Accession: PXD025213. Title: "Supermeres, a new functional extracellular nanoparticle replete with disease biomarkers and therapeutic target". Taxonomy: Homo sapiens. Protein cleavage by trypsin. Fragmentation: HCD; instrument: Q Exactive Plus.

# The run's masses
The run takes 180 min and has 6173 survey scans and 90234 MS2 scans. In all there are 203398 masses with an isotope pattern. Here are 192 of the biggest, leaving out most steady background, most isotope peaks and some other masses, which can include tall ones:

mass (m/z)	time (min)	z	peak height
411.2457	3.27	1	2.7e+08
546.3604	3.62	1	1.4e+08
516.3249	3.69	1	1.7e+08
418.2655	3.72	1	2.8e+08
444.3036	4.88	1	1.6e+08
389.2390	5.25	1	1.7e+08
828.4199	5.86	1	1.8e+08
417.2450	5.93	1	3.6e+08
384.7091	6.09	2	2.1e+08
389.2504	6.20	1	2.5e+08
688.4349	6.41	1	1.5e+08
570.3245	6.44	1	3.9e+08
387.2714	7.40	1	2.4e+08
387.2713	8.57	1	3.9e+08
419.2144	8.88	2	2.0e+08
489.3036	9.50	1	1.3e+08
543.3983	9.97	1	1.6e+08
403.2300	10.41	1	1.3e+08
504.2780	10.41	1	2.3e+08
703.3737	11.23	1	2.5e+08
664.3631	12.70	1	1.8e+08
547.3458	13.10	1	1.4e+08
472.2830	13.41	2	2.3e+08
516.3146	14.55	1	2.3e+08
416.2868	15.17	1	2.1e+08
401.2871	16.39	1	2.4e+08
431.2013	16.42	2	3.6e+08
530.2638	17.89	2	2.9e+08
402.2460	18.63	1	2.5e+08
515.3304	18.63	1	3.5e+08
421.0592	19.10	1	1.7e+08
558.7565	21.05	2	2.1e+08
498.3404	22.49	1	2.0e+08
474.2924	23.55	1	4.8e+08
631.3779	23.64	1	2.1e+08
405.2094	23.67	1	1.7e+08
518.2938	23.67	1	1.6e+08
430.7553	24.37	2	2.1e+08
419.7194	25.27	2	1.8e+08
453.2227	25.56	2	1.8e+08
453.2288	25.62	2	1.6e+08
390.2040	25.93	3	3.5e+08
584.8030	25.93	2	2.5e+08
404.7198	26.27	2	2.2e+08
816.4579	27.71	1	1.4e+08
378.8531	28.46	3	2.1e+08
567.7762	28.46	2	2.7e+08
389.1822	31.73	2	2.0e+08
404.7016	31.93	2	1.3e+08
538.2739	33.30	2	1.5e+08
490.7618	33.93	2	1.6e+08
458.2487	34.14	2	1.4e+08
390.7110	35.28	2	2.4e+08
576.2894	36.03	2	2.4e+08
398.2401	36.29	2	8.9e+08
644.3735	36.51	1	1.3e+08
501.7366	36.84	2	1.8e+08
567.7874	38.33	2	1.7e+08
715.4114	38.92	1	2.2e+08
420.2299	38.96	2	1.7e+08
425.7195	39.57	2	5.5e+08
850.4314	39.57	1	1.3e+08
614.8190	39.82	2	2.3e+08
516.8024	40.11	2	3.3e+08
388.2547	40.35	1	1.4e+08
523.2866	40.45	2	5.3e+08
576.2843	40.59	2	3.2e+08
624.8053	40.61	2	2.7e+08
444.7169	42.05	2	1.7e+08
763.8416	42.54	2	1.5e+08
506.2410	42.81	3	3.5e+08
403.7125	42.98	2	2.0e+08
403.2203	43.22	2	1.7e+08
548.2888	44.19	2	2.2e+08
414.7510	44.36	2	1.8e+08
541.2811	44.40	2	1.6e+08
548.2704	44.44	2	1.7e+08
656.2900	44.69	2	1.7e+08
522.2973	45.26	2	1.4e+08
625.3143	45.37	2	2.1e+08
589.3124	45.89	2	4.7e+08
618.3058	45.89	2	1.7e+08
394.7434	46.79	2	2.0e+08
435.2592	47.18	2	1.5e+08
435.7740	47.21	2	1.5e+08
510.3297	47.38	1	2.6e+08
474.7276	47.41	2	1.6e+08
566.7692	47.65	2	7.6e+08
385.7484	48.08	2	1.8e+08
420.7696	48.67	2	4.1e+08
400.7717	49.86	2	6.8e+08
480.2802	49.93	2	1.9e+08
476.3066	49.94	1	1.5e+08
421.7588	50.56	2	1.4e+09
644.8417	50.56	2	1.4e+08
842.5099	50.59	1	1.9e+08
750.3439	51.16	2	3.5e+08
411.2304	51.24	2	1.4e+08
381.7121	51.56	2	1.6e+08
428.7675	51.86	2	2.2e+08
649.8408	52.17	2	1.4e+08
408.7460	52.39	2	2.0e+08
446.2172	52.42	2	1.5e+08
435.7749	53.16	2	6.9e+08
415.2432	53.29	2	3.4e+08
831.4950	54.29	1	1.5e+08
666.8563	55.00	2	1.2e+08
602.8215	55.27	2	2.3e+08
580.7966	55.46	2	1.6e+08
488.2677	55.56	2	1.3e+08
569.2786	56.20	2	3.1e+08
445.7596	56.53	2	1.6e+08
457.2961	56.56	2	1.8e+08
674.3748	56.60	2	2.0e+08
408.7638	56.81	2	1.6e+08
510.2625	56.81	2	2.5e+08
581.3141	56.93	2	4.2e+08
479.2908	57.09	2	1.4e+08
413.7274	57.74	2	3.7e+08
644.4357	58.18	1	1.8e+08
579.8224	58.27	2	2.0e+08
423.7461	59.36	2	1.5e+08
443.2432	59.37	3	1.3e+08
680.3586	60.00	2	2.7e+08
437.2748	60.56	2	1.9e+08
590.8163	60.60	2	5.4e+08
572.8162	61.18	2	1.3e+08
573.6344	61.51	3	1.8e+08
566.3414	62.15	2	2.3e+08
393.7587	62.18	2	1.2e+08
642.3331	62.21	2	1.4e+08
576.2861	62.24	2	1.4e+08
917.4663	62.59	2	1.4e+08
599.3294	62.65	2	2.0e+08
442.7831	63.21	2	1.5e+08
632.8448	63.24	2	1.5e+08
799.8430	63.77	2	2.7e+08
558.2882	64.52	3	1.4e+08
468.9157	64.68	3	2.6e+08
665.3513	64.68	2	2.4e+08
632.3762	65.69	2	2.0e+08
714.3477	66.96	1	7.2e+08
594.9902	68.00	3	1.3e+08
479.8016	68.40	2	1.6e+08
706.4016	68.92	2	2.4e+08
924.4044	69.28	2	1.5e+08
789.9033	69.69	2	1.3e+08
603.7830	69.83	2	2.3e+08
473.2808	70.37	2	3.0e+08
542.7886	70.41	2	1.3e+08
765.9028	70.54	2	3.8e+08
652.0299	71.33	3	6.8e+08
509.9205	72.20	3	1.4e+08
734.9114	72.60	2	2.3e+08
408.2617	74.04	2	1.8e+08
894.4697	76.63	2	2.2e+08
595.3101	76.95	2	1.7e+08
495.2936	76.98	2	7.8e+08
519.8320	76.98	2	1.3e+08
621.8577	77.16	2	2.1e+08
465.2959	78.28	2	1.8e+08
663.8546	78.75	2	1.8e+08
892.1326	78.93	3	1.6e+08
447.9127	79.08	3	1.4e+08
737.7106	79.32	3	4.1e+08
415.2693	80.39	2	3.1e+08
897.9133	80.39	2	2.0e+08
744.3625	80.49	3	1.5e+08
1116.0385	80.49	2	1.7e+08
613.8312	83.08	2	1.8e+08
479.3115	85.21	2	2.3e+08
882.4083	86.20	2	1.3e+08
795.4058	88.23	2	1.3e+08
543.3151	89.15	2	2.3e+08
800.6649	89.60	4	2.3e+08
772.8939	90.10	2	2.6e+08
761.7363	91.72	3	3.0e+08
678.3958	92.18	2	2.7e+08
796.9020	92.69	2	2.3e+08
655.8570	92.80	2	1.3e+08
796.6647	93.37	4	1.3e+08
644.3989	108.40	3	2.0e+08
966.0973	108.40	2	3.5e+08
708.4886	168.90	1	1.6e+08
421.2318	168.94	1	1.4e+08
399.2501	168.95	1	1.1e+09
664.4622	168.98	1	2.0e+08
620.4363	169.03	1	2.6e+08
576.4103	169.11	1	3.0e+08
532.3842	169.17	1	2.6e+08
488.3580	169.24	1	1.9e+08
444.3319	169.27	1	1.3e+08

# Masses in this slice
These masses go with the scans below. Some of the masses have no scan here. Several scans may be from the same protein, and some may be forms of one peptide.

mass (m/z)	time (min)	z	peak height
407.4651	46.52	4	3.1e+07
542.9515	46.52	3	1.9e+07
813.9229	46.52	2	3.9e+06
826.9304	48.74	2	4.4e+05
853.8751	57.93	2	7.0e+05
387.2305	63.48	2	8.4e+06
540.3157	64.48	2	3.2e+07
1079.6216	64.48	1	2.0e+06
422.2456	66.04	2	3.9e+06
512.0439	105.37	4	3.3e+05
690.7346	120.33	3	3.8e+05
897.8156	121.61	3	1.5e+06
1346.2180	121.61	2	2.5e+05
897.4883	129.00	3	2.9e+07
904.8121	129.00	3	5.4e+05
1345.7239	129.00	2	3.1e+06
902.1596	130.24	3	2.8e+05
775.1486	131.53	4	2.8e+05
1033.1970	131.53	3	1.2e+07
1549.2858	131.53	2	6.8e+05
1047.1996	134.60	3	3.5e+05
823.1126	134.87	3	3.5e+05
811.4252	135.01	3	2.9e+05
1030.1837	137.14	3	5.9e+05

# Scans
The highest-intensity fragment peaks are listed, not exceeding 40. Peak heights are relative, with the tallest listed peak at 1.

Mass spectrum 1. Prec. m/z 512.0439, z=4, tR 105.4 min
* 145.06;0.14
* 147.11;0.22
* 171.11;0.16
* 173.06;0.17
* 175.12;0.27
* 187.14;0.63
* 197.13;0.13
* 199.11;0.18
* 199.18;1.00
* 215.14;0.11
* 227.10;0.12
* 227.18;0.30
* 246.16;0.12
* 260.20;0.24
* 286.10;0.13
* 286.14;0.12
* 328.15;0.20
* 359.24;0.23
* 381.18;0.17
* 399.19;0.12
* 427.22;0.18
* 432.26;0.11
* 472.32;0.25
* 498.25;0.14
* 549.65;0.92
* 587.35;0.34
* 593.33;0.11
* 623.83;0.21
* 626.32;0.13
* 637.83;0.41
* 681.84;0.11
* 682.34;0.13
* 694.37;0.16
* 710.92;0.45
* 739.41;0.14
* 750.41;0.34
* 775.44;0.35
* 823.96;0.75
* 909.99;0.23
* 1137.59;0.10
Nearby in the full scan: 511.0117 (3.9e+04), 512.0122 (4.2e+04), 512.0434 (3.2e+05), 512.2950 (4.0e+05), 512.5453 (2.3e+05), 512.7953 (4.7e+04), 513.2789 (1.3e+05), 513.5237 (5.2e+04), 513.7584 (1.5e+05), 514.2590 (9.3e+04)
Peak assignments: 147.11: y1, 260.20: y2, 187.14: y3 2+, 739.41: y6, 710.92: y12 2+, 775.44: y13 2+, 823.96: y14 2+, 549.65: y14 3+, 909.99: y16 2+, 227.18: b2, 199.18: a2, 145.06: internal GD-CO, 171.11: internal LG, 173.06: internal GD, 199.11: internal PE-CO, 227.10: internal PE, 286.14: internal LGD
Putative IDs:
1. ILGDPEALRDLLNN[Deamidated]HILK: 0.45
2. ILGDPEALRDLLN[Deamidated]NHILK: 0.45
3. something unlisted: 0.10
Too few site-determining ions to place the modification firmly.

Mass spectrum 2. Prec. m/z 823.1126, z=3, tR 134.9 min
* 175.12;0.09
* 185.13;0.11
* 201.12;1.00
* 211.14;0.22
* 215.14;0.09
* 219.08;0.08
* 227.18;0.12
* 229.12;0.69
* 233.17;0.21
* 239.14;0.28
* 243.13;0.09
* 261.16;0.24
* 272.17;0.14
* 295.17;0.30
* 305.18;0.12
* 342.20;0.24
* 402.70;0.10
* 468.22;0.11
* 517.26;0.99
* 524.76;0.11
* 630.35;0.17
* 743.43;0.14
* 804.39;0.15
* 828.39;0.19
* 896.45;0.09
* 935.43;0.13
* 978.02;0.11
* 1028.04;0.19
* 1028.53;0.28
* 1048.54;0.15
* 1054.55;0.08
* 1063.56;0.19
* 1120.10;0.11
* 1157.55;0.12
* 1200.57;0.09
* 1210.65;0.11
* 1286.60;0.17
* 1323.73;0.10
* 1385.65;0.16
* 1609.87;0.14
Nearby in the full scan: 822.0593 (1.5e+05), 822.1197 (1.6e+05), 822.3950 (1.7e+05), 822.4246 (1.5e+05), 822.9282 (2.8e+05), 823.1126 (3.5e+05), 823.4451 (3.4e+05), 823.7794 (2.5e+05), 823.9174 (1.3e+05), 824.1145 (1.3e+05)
Peak assignments: 305.18: y3, 517.26: y5, 630.35: y6, 743.43: y7, 1028.04: y18 2+, 1063.56: y19 2+, 1120.10: y20 2+, 229.12: b2, 342.20: b3, 1054.55: y19-H2O 2+, 201.12: a2, 185.13: internal LA, 211.14: internal IP, 215.14: internal EL-CO, 227.18: internal IL, 243.13: internal EL
Putative IDs:
1. DILATNGVIH[Carbamidomethyl]YIDELLIPDSAK: 0.30
2. something unlisted: 0.70

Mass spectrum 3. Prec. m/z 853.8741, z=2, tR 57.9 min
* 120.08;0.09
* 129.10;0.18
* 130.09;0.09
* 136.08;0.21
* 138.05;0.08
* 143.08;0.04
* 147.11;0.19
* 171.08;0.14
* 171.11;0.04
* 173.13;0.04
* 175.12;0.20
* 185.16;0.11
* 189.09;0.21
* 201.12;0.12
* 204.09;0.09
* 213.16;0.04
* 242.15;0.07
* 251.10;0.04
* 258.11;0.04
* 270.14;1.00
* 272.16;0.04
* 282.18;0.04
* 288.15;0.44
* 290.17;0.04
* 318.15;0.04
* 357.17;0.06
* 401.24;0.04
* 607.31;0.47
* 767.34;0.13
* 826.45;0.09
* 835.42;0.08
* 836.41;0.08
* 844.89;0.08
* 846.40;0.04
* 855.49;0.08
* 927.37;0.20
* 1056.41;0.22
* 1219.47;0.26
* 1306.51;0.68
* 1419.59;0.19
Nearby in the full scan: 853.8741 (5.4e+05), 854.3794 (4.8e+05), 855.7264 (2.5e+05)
Peak assignments: 147.11: y1, 290.17: y2, 607.31: y5, 767.34: y6, 927.37: y7, 1056.41: y8, 1219.47: y9, 1306.51: y10, 1419.59: y11, 189.09: b2, 288.15: b3, 401.24: b4, 129.10: y1-H2O, 130.09: y1-NH3, 272.16: y2-H2O, 171.08: b2-H2O, 270.14: b3-H2O, 173.13: internal TV-CO, 185.16: internal VI-CO, 201.12: internal TV, 213.16: internal VI, 251.10: internal SY, 318.15: internal PGY, 136.08: immonium Y
Putative IDs:
1. STVISYEC[Carbamidomethyl]C[Carbamidomethyl]PGYE[Methyl]K: 0.90

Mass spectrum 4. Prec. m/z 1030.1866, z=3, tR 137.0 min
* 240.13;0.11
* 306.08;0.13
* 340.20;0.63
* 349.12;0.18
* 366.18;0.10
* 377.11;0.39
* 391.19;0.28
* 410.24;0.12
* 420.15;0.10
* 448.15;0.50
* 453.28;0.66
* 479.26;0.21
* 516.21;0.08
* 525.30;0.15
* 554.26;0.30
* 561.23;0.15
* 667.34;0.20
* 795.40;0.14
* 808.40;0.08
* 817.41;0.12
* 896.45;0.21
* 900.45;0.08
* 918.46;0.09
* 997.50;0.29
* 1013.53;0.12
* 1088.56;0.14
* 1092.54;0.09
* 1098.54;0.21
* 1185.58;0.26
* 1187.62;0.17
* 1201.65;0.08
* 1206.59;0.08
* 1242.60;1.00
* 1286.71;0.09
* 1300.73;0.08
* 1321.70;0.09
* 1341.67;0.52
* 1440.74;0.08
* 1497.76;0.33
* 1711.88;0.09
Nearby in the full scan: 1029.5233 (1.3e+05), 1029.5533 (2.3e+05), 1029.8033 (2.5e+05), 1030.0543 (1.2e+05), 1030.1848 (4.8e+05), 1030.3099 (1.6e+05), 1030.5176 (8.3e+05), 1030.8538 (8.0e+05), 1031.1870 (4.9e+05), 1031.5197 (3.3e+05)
Peak assignments: 391.19: y3, 554.26: y4, 667.34: y5, 795.40: y6, 896.45: y7, 997.50: y8, 1098.54: y9, 1185.58: y10, 1242.60: y11, 1341.67: y12, 1440.74: y13, 1497.76: y14, 1711.88: y16, 306.08: b3, 377.11: b4, 448.15: b5, 561.23: b6, 349.12: a4, 420.15: a5, 240.13: internal PAA, 525.30: internal PLSNL
Putative IDs:
1. GC[Trioxidation]PAALPLSNLYETLGVVGSTTTQLYTDR: 0.85
2. something unlisted: 0.15

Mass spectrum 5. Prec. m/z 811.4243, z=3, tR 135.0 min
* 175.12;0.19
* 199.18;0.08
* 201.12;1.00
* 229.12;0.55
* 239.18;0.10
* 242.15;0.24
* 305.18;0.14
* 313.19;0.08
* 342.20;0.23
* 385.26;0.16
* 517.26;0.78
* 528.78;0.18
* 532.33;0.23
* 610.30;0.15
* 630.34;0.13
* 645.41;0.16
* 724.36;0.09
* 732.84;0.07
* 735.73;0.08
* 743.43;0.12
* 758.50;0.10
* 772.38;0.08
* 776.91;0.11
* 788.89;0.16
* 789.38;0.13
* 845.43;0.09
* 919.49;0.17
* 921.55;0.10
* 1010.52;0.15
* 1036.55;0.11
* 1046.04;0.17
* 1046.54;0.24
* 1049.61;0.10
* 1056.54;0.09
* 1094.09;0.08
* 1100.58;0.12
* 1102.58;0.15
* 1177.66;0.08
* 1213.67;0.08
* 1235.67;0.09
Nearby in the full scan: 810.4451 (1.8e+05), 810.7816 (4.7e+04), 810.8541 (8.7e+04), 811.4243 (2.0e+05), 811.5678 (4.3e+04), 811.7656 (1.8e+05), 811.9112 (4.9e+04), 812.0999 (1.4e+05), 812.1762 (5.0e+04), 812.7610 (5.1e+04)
Peak assignments: no assignments
Putative IDs: unassigned

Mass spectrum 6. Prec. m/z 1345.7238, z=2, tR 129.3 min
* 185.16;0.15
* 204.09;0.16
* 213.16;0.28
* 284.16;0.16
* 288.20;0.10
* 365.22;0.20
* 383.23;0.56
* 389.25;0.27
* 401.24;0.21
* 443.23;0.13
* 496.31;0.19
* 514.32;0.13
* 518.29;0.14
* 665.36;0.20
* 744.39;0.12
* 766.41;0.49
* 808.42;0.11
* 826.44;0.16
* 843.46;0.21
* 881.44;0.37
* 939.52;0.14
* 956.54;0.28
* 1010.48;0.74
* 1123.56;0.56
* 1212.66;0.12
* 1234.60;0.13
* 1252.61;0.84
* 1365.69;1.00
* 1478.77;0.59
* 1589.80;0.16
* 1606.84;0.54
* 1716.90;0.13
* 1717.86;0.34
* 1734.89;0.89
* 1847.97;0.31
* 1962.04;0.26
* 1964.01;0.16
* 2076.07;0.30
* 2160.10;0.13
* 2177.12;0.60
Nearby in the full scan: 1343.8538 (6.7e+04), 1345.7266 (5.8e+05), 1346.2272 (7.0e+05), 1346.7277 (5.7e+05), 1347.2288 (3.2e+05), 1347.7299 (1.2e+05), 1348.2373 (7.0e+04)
Peak assignments: 288.20: y2, 389.25: y3, 518.29: y4, 665.36: y5, 766.41: y6, 881.44: y7, 1010.48: y8, 1123.56: y9, 1252.61: y10, 1365.69: y11, 1478.77: y12, 1606.84: y13, 1734.89: y14, 1847.97: y15, 2076.07: y17, 2177.12: y18, 213.16: b2, 401.24: b4, 514.32: b5, 843.46: b8, 956.54: b9, 1212.66: b11, 1234.60: y10-H2O, 1589.80: y13-NH3, 1717.86: y14-NH3, 2160.10: y18-NH3, 383.23: b4-H2O, 496.31: b5-H2O, 826.44: b8-NH3, 939.52: b9-NH3, 185.16: a2, 443.23: internal ITNN
Putative IDs:
1. VISTITNNIQQIIEIEDTFETLR: 0.99

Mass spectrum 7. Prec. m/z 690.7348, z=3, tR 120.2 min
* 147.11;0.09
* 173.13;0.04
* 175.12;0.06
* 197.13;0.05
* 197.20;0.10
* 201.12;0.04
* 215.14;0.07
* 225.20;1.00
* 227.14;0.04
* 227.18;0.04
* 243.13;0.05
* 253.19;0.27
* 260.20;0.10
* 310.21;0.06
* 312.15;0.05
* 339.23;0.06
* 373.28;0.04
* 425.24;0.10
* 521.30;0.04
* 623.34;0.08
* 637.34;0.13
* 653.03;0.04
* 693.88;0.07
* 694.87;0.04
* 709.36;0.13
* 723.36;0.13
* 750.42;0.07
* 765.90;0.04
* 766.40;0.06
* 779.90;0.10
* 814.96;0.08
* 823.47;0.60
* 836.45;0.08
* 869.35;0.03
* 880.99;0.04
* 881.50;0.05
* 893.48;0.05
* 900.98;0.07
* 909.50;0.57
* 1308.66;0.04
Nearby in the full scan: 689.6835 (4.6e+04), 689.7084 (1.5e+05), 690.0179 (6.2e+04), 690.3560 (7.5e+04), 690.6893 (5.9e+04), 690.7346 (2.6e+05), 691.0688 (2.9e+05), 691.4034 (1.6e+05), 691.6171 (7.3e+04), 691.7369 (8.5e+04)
Peak assignments: 147.11: y1, 260.20: y2, 373.28: y3, 823.47: y14 2+, 880.99: y15 2+, 909.50: y16 2+, 253.19: b2, 310.21: b3, 425.24: b4, 814.96: y14-NH3 2+, 900.98: y16-NH3 2+, 225.20: a2, 227.18: internal LL
Putative IDs:
1. [Delta:H(2)C(2)]-ILGDPEALRDLLNNHILK: 0.35
2. something unlisted: 0.65

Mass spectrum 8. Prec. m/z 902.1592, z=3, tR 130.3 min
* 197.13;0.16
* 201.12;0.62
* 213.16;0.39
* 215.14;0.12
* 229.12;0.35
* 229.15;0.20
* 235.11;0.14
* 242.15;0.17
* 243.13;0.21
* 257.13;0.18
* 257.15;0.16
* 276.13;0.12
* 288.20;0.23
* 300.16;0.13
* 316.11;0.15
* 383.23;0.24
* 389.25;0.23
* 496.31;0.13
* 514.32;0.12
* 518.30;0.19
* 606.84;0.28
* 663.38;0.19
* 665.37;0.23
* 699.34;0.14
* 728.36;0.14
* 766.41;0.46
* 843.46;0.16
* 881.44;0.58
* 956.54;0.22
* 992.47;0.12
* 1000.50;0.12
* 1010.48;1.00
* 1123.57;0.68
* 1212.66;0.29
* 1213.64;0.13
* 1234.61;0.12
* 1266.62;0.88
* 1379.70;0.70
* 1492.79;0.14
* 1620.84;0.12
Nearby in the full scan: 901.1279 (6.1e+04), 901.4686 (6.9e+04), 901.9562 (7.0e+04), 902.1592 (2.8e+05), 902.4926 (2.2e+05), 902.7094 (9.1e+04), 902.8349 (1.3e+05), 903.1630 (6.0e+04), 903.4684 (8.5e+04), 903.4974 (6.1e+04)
Against scan 6, this peptide measures about 14.02 Da heavier. The peaks in common include scan 6's y2, y3, y4, y5, y6, y7, y8 and y9. Moved by the same mass: scan 6's y10 to 1266.62, y11 to 1379.70, y12 to 1492.79, y13 to 1620.84.
Peak assignments: 288.20: y2, 389.25: y3, 518.30: y4, 665.37: y5, 766.41: y6, 881.44: y7, 1010.48: y8, 1123.57: y9, 1266.62: y10, 1379.70: y11, 1492.79: y12, 1620.84: y13, 213.16: b2, 514.32: b5, 843.46: b8, 956.54: b9, 1212.66: b11, 992.47: y8-H2O, 383.23: b4-H2O, 496.31: b5-H2O, 197.13: internal TI-H2O, 201.12: internal IS, 215.14: internal TI, 229.15: internal IE[Methyl]-CO, 242.15: internal IQ, 243.13: internal IE, 257.13: internal QQ, 257.15: internal IE[Methyl]
Putative IDs:
1. VISTITNNIQQIIE[Methyl]IEDTFETLR: 0.90

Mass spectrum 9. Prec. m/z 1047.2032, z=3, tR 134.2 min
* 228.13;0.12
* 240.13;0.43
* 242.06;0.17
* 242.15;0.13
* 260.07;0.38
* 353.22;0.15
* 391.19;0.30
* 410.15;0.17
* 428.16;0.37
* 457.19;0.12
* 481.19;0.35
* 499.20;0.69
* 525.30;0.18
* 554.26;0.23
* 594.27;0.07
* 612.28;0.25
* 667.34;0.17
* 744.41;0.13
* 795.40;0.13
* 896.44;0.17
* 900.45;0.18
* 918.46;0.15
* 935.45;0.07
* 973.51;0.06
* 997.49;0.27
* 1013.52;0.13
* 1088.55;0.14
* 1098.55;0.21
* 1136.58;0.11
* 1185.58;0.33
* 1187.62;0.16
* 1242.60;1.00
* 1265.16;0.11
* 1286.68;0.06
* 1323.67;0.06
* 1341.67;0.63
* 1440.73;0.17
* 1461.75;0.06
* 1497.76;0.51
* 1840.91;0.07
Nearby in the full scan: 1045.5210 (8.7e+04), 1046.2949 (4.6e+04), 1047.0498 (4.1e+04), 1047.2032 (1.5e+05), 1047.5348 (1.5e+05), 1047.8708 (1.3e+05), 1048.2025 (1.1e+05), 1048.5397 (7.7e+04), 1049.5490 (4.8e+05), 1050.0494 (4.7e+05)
Relative to scan 4, this peptide measures about 51.05 Da heavier. Shared peaks include scan 4's y7, y8, y9, y10, y11, y12, y13 and y14. Shifted by that mass: scan 4's b4 to 428.16, b5 to 499.20, b6 to 612.28.
Peak assignments: 391.19: y3, 554.26: y4, 667.34: y5, 795.40: y6, 896.44: y7, 997.49: y8, 1098.55: y9, 1185.58: y10, 1242.60: y11, 1341.67: y12, 1440.73: y13, 1497.76: y14, 1840.91: y17, 260.07: b2, 428.16: b4, 499.20: b5, 612.28: b6, 1136.58: b11, 1323.67: y12-H2O, 242.06: b2-H2O, 410.15: b4-H2O, 481.19: b5-H2O, 594.27: b6-H2O, 228.13: internal NL, 240.13: internal PAA, 242.15: internal QL, 353.22: internal PAAL, 525.30: internal PLSNL
Putative IDs:
1. [Acetyl]-GC[Carbamidomethyl]PAALPLSNLYETLGVVGSTTTQLYTDR: 0.90

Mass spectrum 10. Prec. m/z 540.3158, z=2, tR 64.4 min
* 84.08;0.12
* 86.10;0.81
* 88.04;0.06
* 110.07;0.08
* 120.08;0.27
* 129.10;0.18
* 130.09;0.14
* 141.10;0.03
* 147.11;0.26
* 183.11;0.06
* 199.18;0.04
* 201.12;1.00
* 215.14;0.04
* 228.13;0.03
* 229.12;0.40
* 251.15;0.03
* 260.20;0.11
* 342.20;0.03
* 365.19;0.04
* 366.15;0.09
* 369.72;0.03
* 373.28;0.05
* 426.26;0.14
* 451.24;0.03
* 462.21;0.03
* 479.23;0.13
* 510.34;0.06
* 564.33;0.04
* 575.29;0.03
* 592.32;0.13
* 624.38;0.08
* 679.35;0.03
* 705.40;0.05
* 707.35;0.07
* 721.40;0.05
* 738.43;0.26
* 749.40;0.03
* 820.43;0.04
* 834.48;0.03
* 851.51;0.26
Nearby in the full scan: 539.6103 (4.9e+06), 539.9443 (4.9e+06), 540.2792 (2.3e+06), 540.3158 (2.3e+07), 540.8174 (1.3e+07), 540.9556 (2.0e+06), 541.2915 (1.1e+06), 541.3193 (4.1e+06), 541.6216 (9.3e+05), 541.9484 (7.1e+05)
Peak assignments: 147.11: y1, 260.20: y2, 373.28: y3, 510.34: y4, 624.38: y5, 738.43: y6, 369.72: y6 2+, 851.51: y7, 426.26: y7 2+, 229.12: b2, 342.20: b3, 707.35: b6, 820.43: b7, 129.10: y1-H2O, 130.09: y1-NH3, 721.40: y6-NH3, 834.48: y7-NH3, 88.04: a1, 201.12: a2, 679.35: a6, 228.13: internal LN, 251.15: internal HI, 365.19: internal NHI, 366.15: internal NNH, 479.23: internal LNNH, 84.08: immonium K-NH3, 86.10: immonium L/I, 110.07: immonium H
Putative IDs:
1. DLLNNHILK: 0.99

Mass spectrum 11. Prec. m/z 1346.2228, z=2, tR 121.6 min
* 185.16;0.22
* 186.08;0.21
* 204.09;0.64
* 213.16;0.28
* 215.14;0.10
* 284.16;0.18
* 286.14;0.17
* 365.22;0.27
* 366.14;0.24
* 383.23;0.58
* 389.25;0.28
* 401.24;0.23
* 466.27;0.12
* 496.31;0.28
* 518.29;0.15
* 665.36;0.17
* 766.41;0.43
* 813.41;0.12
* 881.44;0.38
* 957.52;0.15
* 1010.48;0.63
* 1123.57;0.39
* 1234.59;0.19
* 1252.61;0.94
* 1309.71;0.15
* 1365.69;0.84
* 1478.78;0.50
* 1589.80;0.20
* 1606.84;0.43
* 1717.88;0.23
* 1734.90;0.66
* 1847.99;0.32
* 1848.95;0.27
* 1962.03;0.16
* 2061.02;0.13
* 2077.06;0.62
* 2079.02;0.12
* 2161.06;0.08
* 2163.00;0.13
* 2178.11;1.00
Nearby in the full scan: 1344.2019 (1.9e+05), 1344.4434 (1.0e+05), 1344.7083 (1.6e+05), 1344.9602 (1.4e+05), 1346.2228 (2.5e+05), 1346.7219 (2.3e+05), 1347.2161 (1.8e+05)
Compared with scan 6, the neutral mass is about 1.00 Da heavier. Shared peaks include that scan's y8, y9, y10, y11, y12, y13, y14 and y15. Shifted by that mass: that scan's y17 to 2077.06, y18 to 2178.11.
Peak assignments: 389.25: y3, 518.29: y4, 665.36: y5, 766.41: y6, 881.44: y7, 1010.48: y8, 1123.57: y9, 1252.61: y10, 1365.69: y11, 1478.78: y12, 1606.84: y13, 1734.90: y14, 1847.99: y15, 1962.03: y16, 2077.06: y17, 2178.11: y18, 213.16: b2, 401.24: b4, 957.52: b9, 1234.59: y10-H2O, 1589.80: y13-NH3, 1717.88: y14-NH3, 2161.06: y18-NH3, 383.23: b4-H2O, 496.31: b5-H2O, 1309.71: b12-NH3, 185.16: a2, 215.14: internal TI
Putative IDs:
1. VISTITN[Deamidated]NIQQIIEIEDTFETLR: 0.95

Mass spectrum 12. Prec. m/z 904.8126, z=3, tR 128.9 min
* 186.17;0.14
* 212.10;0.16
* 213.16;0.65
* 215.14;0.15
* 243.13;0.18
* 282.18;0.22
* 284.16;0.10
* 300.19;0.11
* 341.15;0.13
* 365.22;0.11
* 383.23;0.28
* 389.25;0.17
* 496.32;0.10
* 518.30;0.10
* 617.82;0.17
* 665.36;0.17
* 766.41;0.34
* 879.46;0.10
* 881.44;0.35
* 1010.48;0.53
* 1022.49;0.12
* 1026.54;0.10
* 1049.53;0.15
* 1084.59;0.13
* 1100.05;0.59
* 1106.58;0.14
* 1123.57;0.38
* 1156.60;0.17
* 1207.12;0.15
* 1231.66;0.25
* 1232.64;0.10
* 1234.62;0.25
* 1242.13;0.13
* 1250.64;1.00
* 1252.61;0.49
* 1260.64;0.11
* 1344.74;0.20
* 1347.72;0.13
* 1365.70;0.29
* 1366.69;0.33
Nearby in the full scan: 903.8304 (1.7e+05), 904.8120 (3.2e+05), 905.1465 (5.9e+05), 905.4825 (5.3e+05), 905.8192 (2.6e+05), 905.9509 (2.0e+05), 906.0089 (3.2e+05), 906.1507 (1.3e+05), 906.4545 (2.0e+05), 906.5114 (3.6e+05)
Peak assignments: no assignments
Putative IDs: unidentified

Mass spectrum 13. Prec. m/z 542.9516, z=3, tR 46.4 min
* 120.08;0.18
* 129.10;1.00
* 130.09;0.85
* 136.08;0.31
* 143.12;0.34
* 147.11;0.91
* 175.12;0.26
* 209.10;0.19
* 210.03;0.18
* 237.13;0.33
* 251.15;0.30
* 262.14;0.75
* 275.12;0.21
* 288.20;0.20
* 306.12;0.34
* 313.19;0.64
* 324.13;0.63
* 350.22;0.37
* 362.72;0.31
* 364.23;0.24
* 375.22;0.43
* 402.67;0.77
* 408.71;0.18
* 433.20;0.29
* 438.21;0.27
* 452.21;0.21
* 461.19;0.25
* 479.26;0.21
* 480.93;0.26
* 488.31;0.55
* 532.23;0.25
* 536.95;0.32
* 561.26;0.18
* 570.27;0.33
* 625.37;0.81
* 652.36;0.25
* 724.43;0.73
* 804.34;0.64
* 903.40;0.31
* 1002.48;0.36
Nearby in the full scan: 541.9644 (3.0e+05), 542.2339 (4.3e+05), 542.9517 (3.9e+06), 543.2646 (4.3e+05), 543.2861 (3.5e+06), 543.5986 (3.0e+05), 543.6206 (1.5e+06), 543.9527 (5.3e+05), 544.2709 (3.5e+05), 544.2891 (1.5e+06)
Peak assignments: 147.11: y1, 262.14: y2, 375.22: y3, 488.31: y4, 625.37: y5, 313.19: y5 2+, 724.43: y6, 362.72: y6 2+, 652.36: y12 2+, 480.93: y13 3+, 324.13: b3, 461.19: b4, 532.23: b5, 804.34: b8, 402.67: b8 2+, 903.40: b9, 452.21: b9 2+, 1002.48: b10, 570.27: b11 2+, 129.10: y1-H2O, 130.09: y1-NH3, 306.12: b3-H2O, 561.26: b11-H2O 2+, 433.20: a4, 536.95: precursor-H2O 3+, 209.10: internal HA, 237.13: internal VH, 251.15: internal HL, 275.12: internal HH, 350.22: internal VHL, 364.23: internal HLI, 479.26: internal HLID
Putative IDs:
1. ADHHATNGVVHLIDK: 0.99

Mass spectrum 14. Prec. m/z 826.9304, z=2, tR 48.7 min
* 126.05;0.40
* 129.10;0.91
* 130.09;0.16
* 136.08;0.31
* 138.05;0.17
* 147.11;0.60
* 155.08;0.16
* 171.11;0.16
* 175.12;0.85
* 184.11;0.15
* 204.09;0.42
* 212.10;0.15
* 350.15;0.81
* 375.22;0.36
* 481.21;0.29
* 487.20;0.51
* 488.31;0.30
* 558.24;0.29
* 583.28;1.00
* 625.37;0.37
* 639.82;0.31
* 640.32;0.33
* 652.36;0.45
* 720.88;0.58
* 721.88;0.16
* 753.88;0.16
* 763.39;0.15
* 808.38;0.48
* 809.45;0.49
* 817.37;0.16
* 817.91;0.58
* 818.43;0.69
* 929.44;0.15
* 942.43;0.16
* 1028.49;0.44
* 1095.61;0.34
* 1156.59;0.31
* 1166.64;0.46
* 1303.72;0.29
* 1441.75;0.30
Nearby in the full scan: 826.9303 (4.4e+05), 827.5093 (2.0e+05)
Against scan 13, this peptide measures about 26.01 Da heavier. Recurring here: that scan's y1, y3, y4, y5 and y12 2+. Shifted by that mass, divided by the ion's charge: scan 13's b3 to 350.15, b4 to 487.20, b5 to 558.24, b10 to 1028.49, b11 2+ to 583.28.
Peak assignments: 147.11: y1, 375.22: y3, 488.31: y4, 625.37: y5, 1095.61: y10, 1166.64: y11, 652.36: y12 2+, 720.88: y13 2+, 350.15: b3, 487.20: b4, 558.24: b5, 1028.49: b10, 583.28: b11 2+, 639.82: b12 2+, 753.88: b14 2+, 129.10: y1-H2O, 130.09: y1-NH3, 640.32: b12 2+ isotope
Putative IDs:
1. [Delta:H(2)C(2)]-ADHHATNGVVHLIDK: 0.75
2. something unlisted: 0.25

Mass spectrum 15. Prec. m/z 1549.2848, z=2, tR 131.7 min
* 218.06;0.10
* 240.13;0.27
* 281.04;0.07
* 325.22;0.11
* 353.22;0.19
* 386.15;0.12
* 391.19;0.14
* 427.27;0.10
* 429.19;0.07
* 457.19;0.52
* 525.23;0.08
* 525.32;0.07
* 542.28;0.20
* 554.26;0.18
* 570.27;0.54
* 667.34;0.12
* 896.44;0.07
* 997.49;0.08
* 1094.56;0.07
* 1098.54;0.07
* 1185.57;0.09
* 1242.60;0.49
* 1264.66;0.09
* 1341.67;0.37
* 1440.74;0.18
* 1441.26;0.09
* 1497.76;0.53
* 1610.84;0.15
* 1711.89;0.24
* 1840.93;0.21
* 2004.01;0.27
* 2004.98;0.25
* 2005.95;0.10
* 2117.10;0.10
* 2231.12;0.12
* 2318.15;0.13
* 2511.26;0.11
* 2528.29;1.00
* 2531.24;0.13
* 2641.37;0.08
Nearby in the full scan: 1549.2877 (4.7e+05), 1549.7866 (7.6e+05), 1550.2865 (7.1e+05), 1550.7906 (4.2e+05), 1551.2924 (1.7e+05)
Against scan 4, this peptide measures about 9.02 Da heavier. The peaks in common include scan 4's y8, y9, y10, y11, y12, y13, y14 and y16.
Peak assignments: 391.19: y3, 554.26: y4, 667.34: y5, 896.44: y7, 997.49: y8, 1098.54: y9, 1185.57: y10, 1242.60: y11, 1341.67: y12, 1440.74: y13, 1497.76: y14, 1610.84: y15, 1711.89: y16, 1840.93: y17, 2004.01: y18, 2231.12: y20, 2318.15: y21, 2528.29: y23, 1264.66: y23 2+, 2641.37: y24, 218.06: b2, 386.15: b4, 457.19: b5, 570.27: b6, 1094.56: b11, 2511.26: y23-NH3, 429.19: a5, 542.28: a6, 240.13: internal PAA, 353.22: internal PAAL
Putative IDs:
1. GC[Carbamidomethyl]PAALPLSNLYETLGVVGSTTTQLYTDR: 0.99

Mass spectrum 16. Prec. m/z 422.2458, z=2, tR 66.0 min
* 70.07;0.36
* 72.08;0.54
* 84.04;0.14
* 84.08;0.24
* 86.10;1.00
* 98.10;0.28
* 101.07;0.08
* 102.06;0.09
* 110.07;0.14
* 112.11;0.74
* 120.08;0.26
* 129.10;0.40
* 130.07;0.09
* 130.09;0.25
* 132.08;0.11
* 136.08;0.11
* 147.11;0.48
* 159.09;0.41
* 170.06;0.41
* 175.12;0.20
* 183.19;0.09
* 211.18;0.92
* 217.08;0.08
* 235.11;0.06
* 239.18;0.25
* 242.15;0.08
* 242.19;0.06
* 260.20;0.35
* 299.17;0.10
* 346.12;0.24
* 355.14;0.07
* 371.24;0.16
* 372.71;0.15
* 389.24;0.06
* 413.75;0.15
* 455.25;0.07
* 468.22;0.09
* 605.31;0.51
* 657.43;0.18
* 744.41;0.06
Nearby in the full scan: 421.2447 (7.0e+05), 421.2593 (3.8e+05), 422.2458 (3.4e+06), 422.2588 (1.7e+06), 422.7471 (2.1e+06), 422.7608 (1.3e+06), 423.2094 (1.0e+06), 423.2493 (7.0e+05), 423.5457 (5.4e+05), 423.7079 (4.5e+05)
Peak assignments: no assignments
Putative IDs: unknown

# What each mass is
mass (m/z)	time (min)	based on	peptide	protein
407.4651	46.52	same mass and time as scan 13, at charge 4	ADHHATNGVVHLIDK	TGFBI
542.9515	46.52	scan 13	ADHHATNGVVHLIDK	TGFBI
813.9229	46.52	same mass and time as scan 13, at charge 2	ADHHATNGVVHLIDK	TGFBI
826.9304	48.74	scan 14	[Delta:H(2)C(2)]-ADHHATNGVVHLIDK (uncertain)	TGFBI, if the peptide is right
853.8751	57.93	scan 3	STVISYEC[Carbamidomethyl]C[Carbamidomethyl]PGYE[Methyl]K	TGFBI
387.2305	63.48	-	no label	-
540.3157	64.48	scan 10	DLLNNHILK	TGFBI
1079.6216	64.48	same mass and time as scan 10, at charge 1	DLLNNHILK	TGFBI
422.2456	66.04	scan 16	no label	-
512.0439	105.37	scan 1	ILGDPEALRDLLNN[Deamidated]HILK (site uncertain)	TGFBI
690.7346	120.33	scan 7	[Delta:H(2)C(2)]-ILGDPEALRDLLNNHILK (only a guess)	TGFBI, if the peptide is right
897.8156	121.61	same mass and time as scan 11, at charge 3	VISTITN[Deamidated]NIQQIIEIEDTFETLR	TGFBI
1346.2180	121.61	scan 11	VISTITN[Deamidated]NIQQIIEIEDTFETLR	TGFBI
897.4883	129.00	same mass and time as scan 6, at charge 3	VISTITNNIQQIIEIEDTFETLR	TGFBI
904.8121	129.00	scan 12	no label	-
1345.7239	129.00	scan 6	VISTITNNIQQIIEIEDTFETLR	TGFBI
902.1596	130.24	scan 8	VISTITNNIQQIIE[Methyl]IEDTFETLR	TGFBI
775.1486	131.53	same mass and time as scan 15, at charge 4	GC[Carbamidomethyl]PAALPLSNLYETLGVVGSTTTQLYTDR	TGFBI
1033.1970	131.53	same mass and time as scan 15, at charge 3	GC[Carbamidomethyl]PAALPLSNLYETLGVVGSTTTQLYTDR	TGFBI
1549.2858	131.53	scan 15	GC[Carbamidomethyl]PAALPLSNLYETLGVVGSTTTQLYTDR	TGFBI
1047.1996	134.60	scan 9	[Acetyl]-GC[Carbamidomethyl]PAALPLSNLYETLGVVGSTTTQLYTDR	TGFBI
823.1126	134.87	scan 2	DILATNGVIH[Carbamidomethyl]YIDELLIPDSAK (only a guess)	TGFBI, if the peptide is right
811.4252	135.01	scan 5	no label	-
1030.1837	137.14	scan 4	GC[Trioxidation]PAALPLSNLYETLGVVGSTTTQLYTDR	TGFBI

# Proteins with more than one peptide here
- Scans 1, 3, 4, 6, 8, 9, 10, 11, 13 and 15: 6 peptides of Transforming growth factor-beta-induced protein ig-h3 (TGFBI, Q15582). These scans cover residues 77-90, 96-124, 220-257 and 296-313 of its 683 residues. Scans 2, 7 and 14 may belong here too.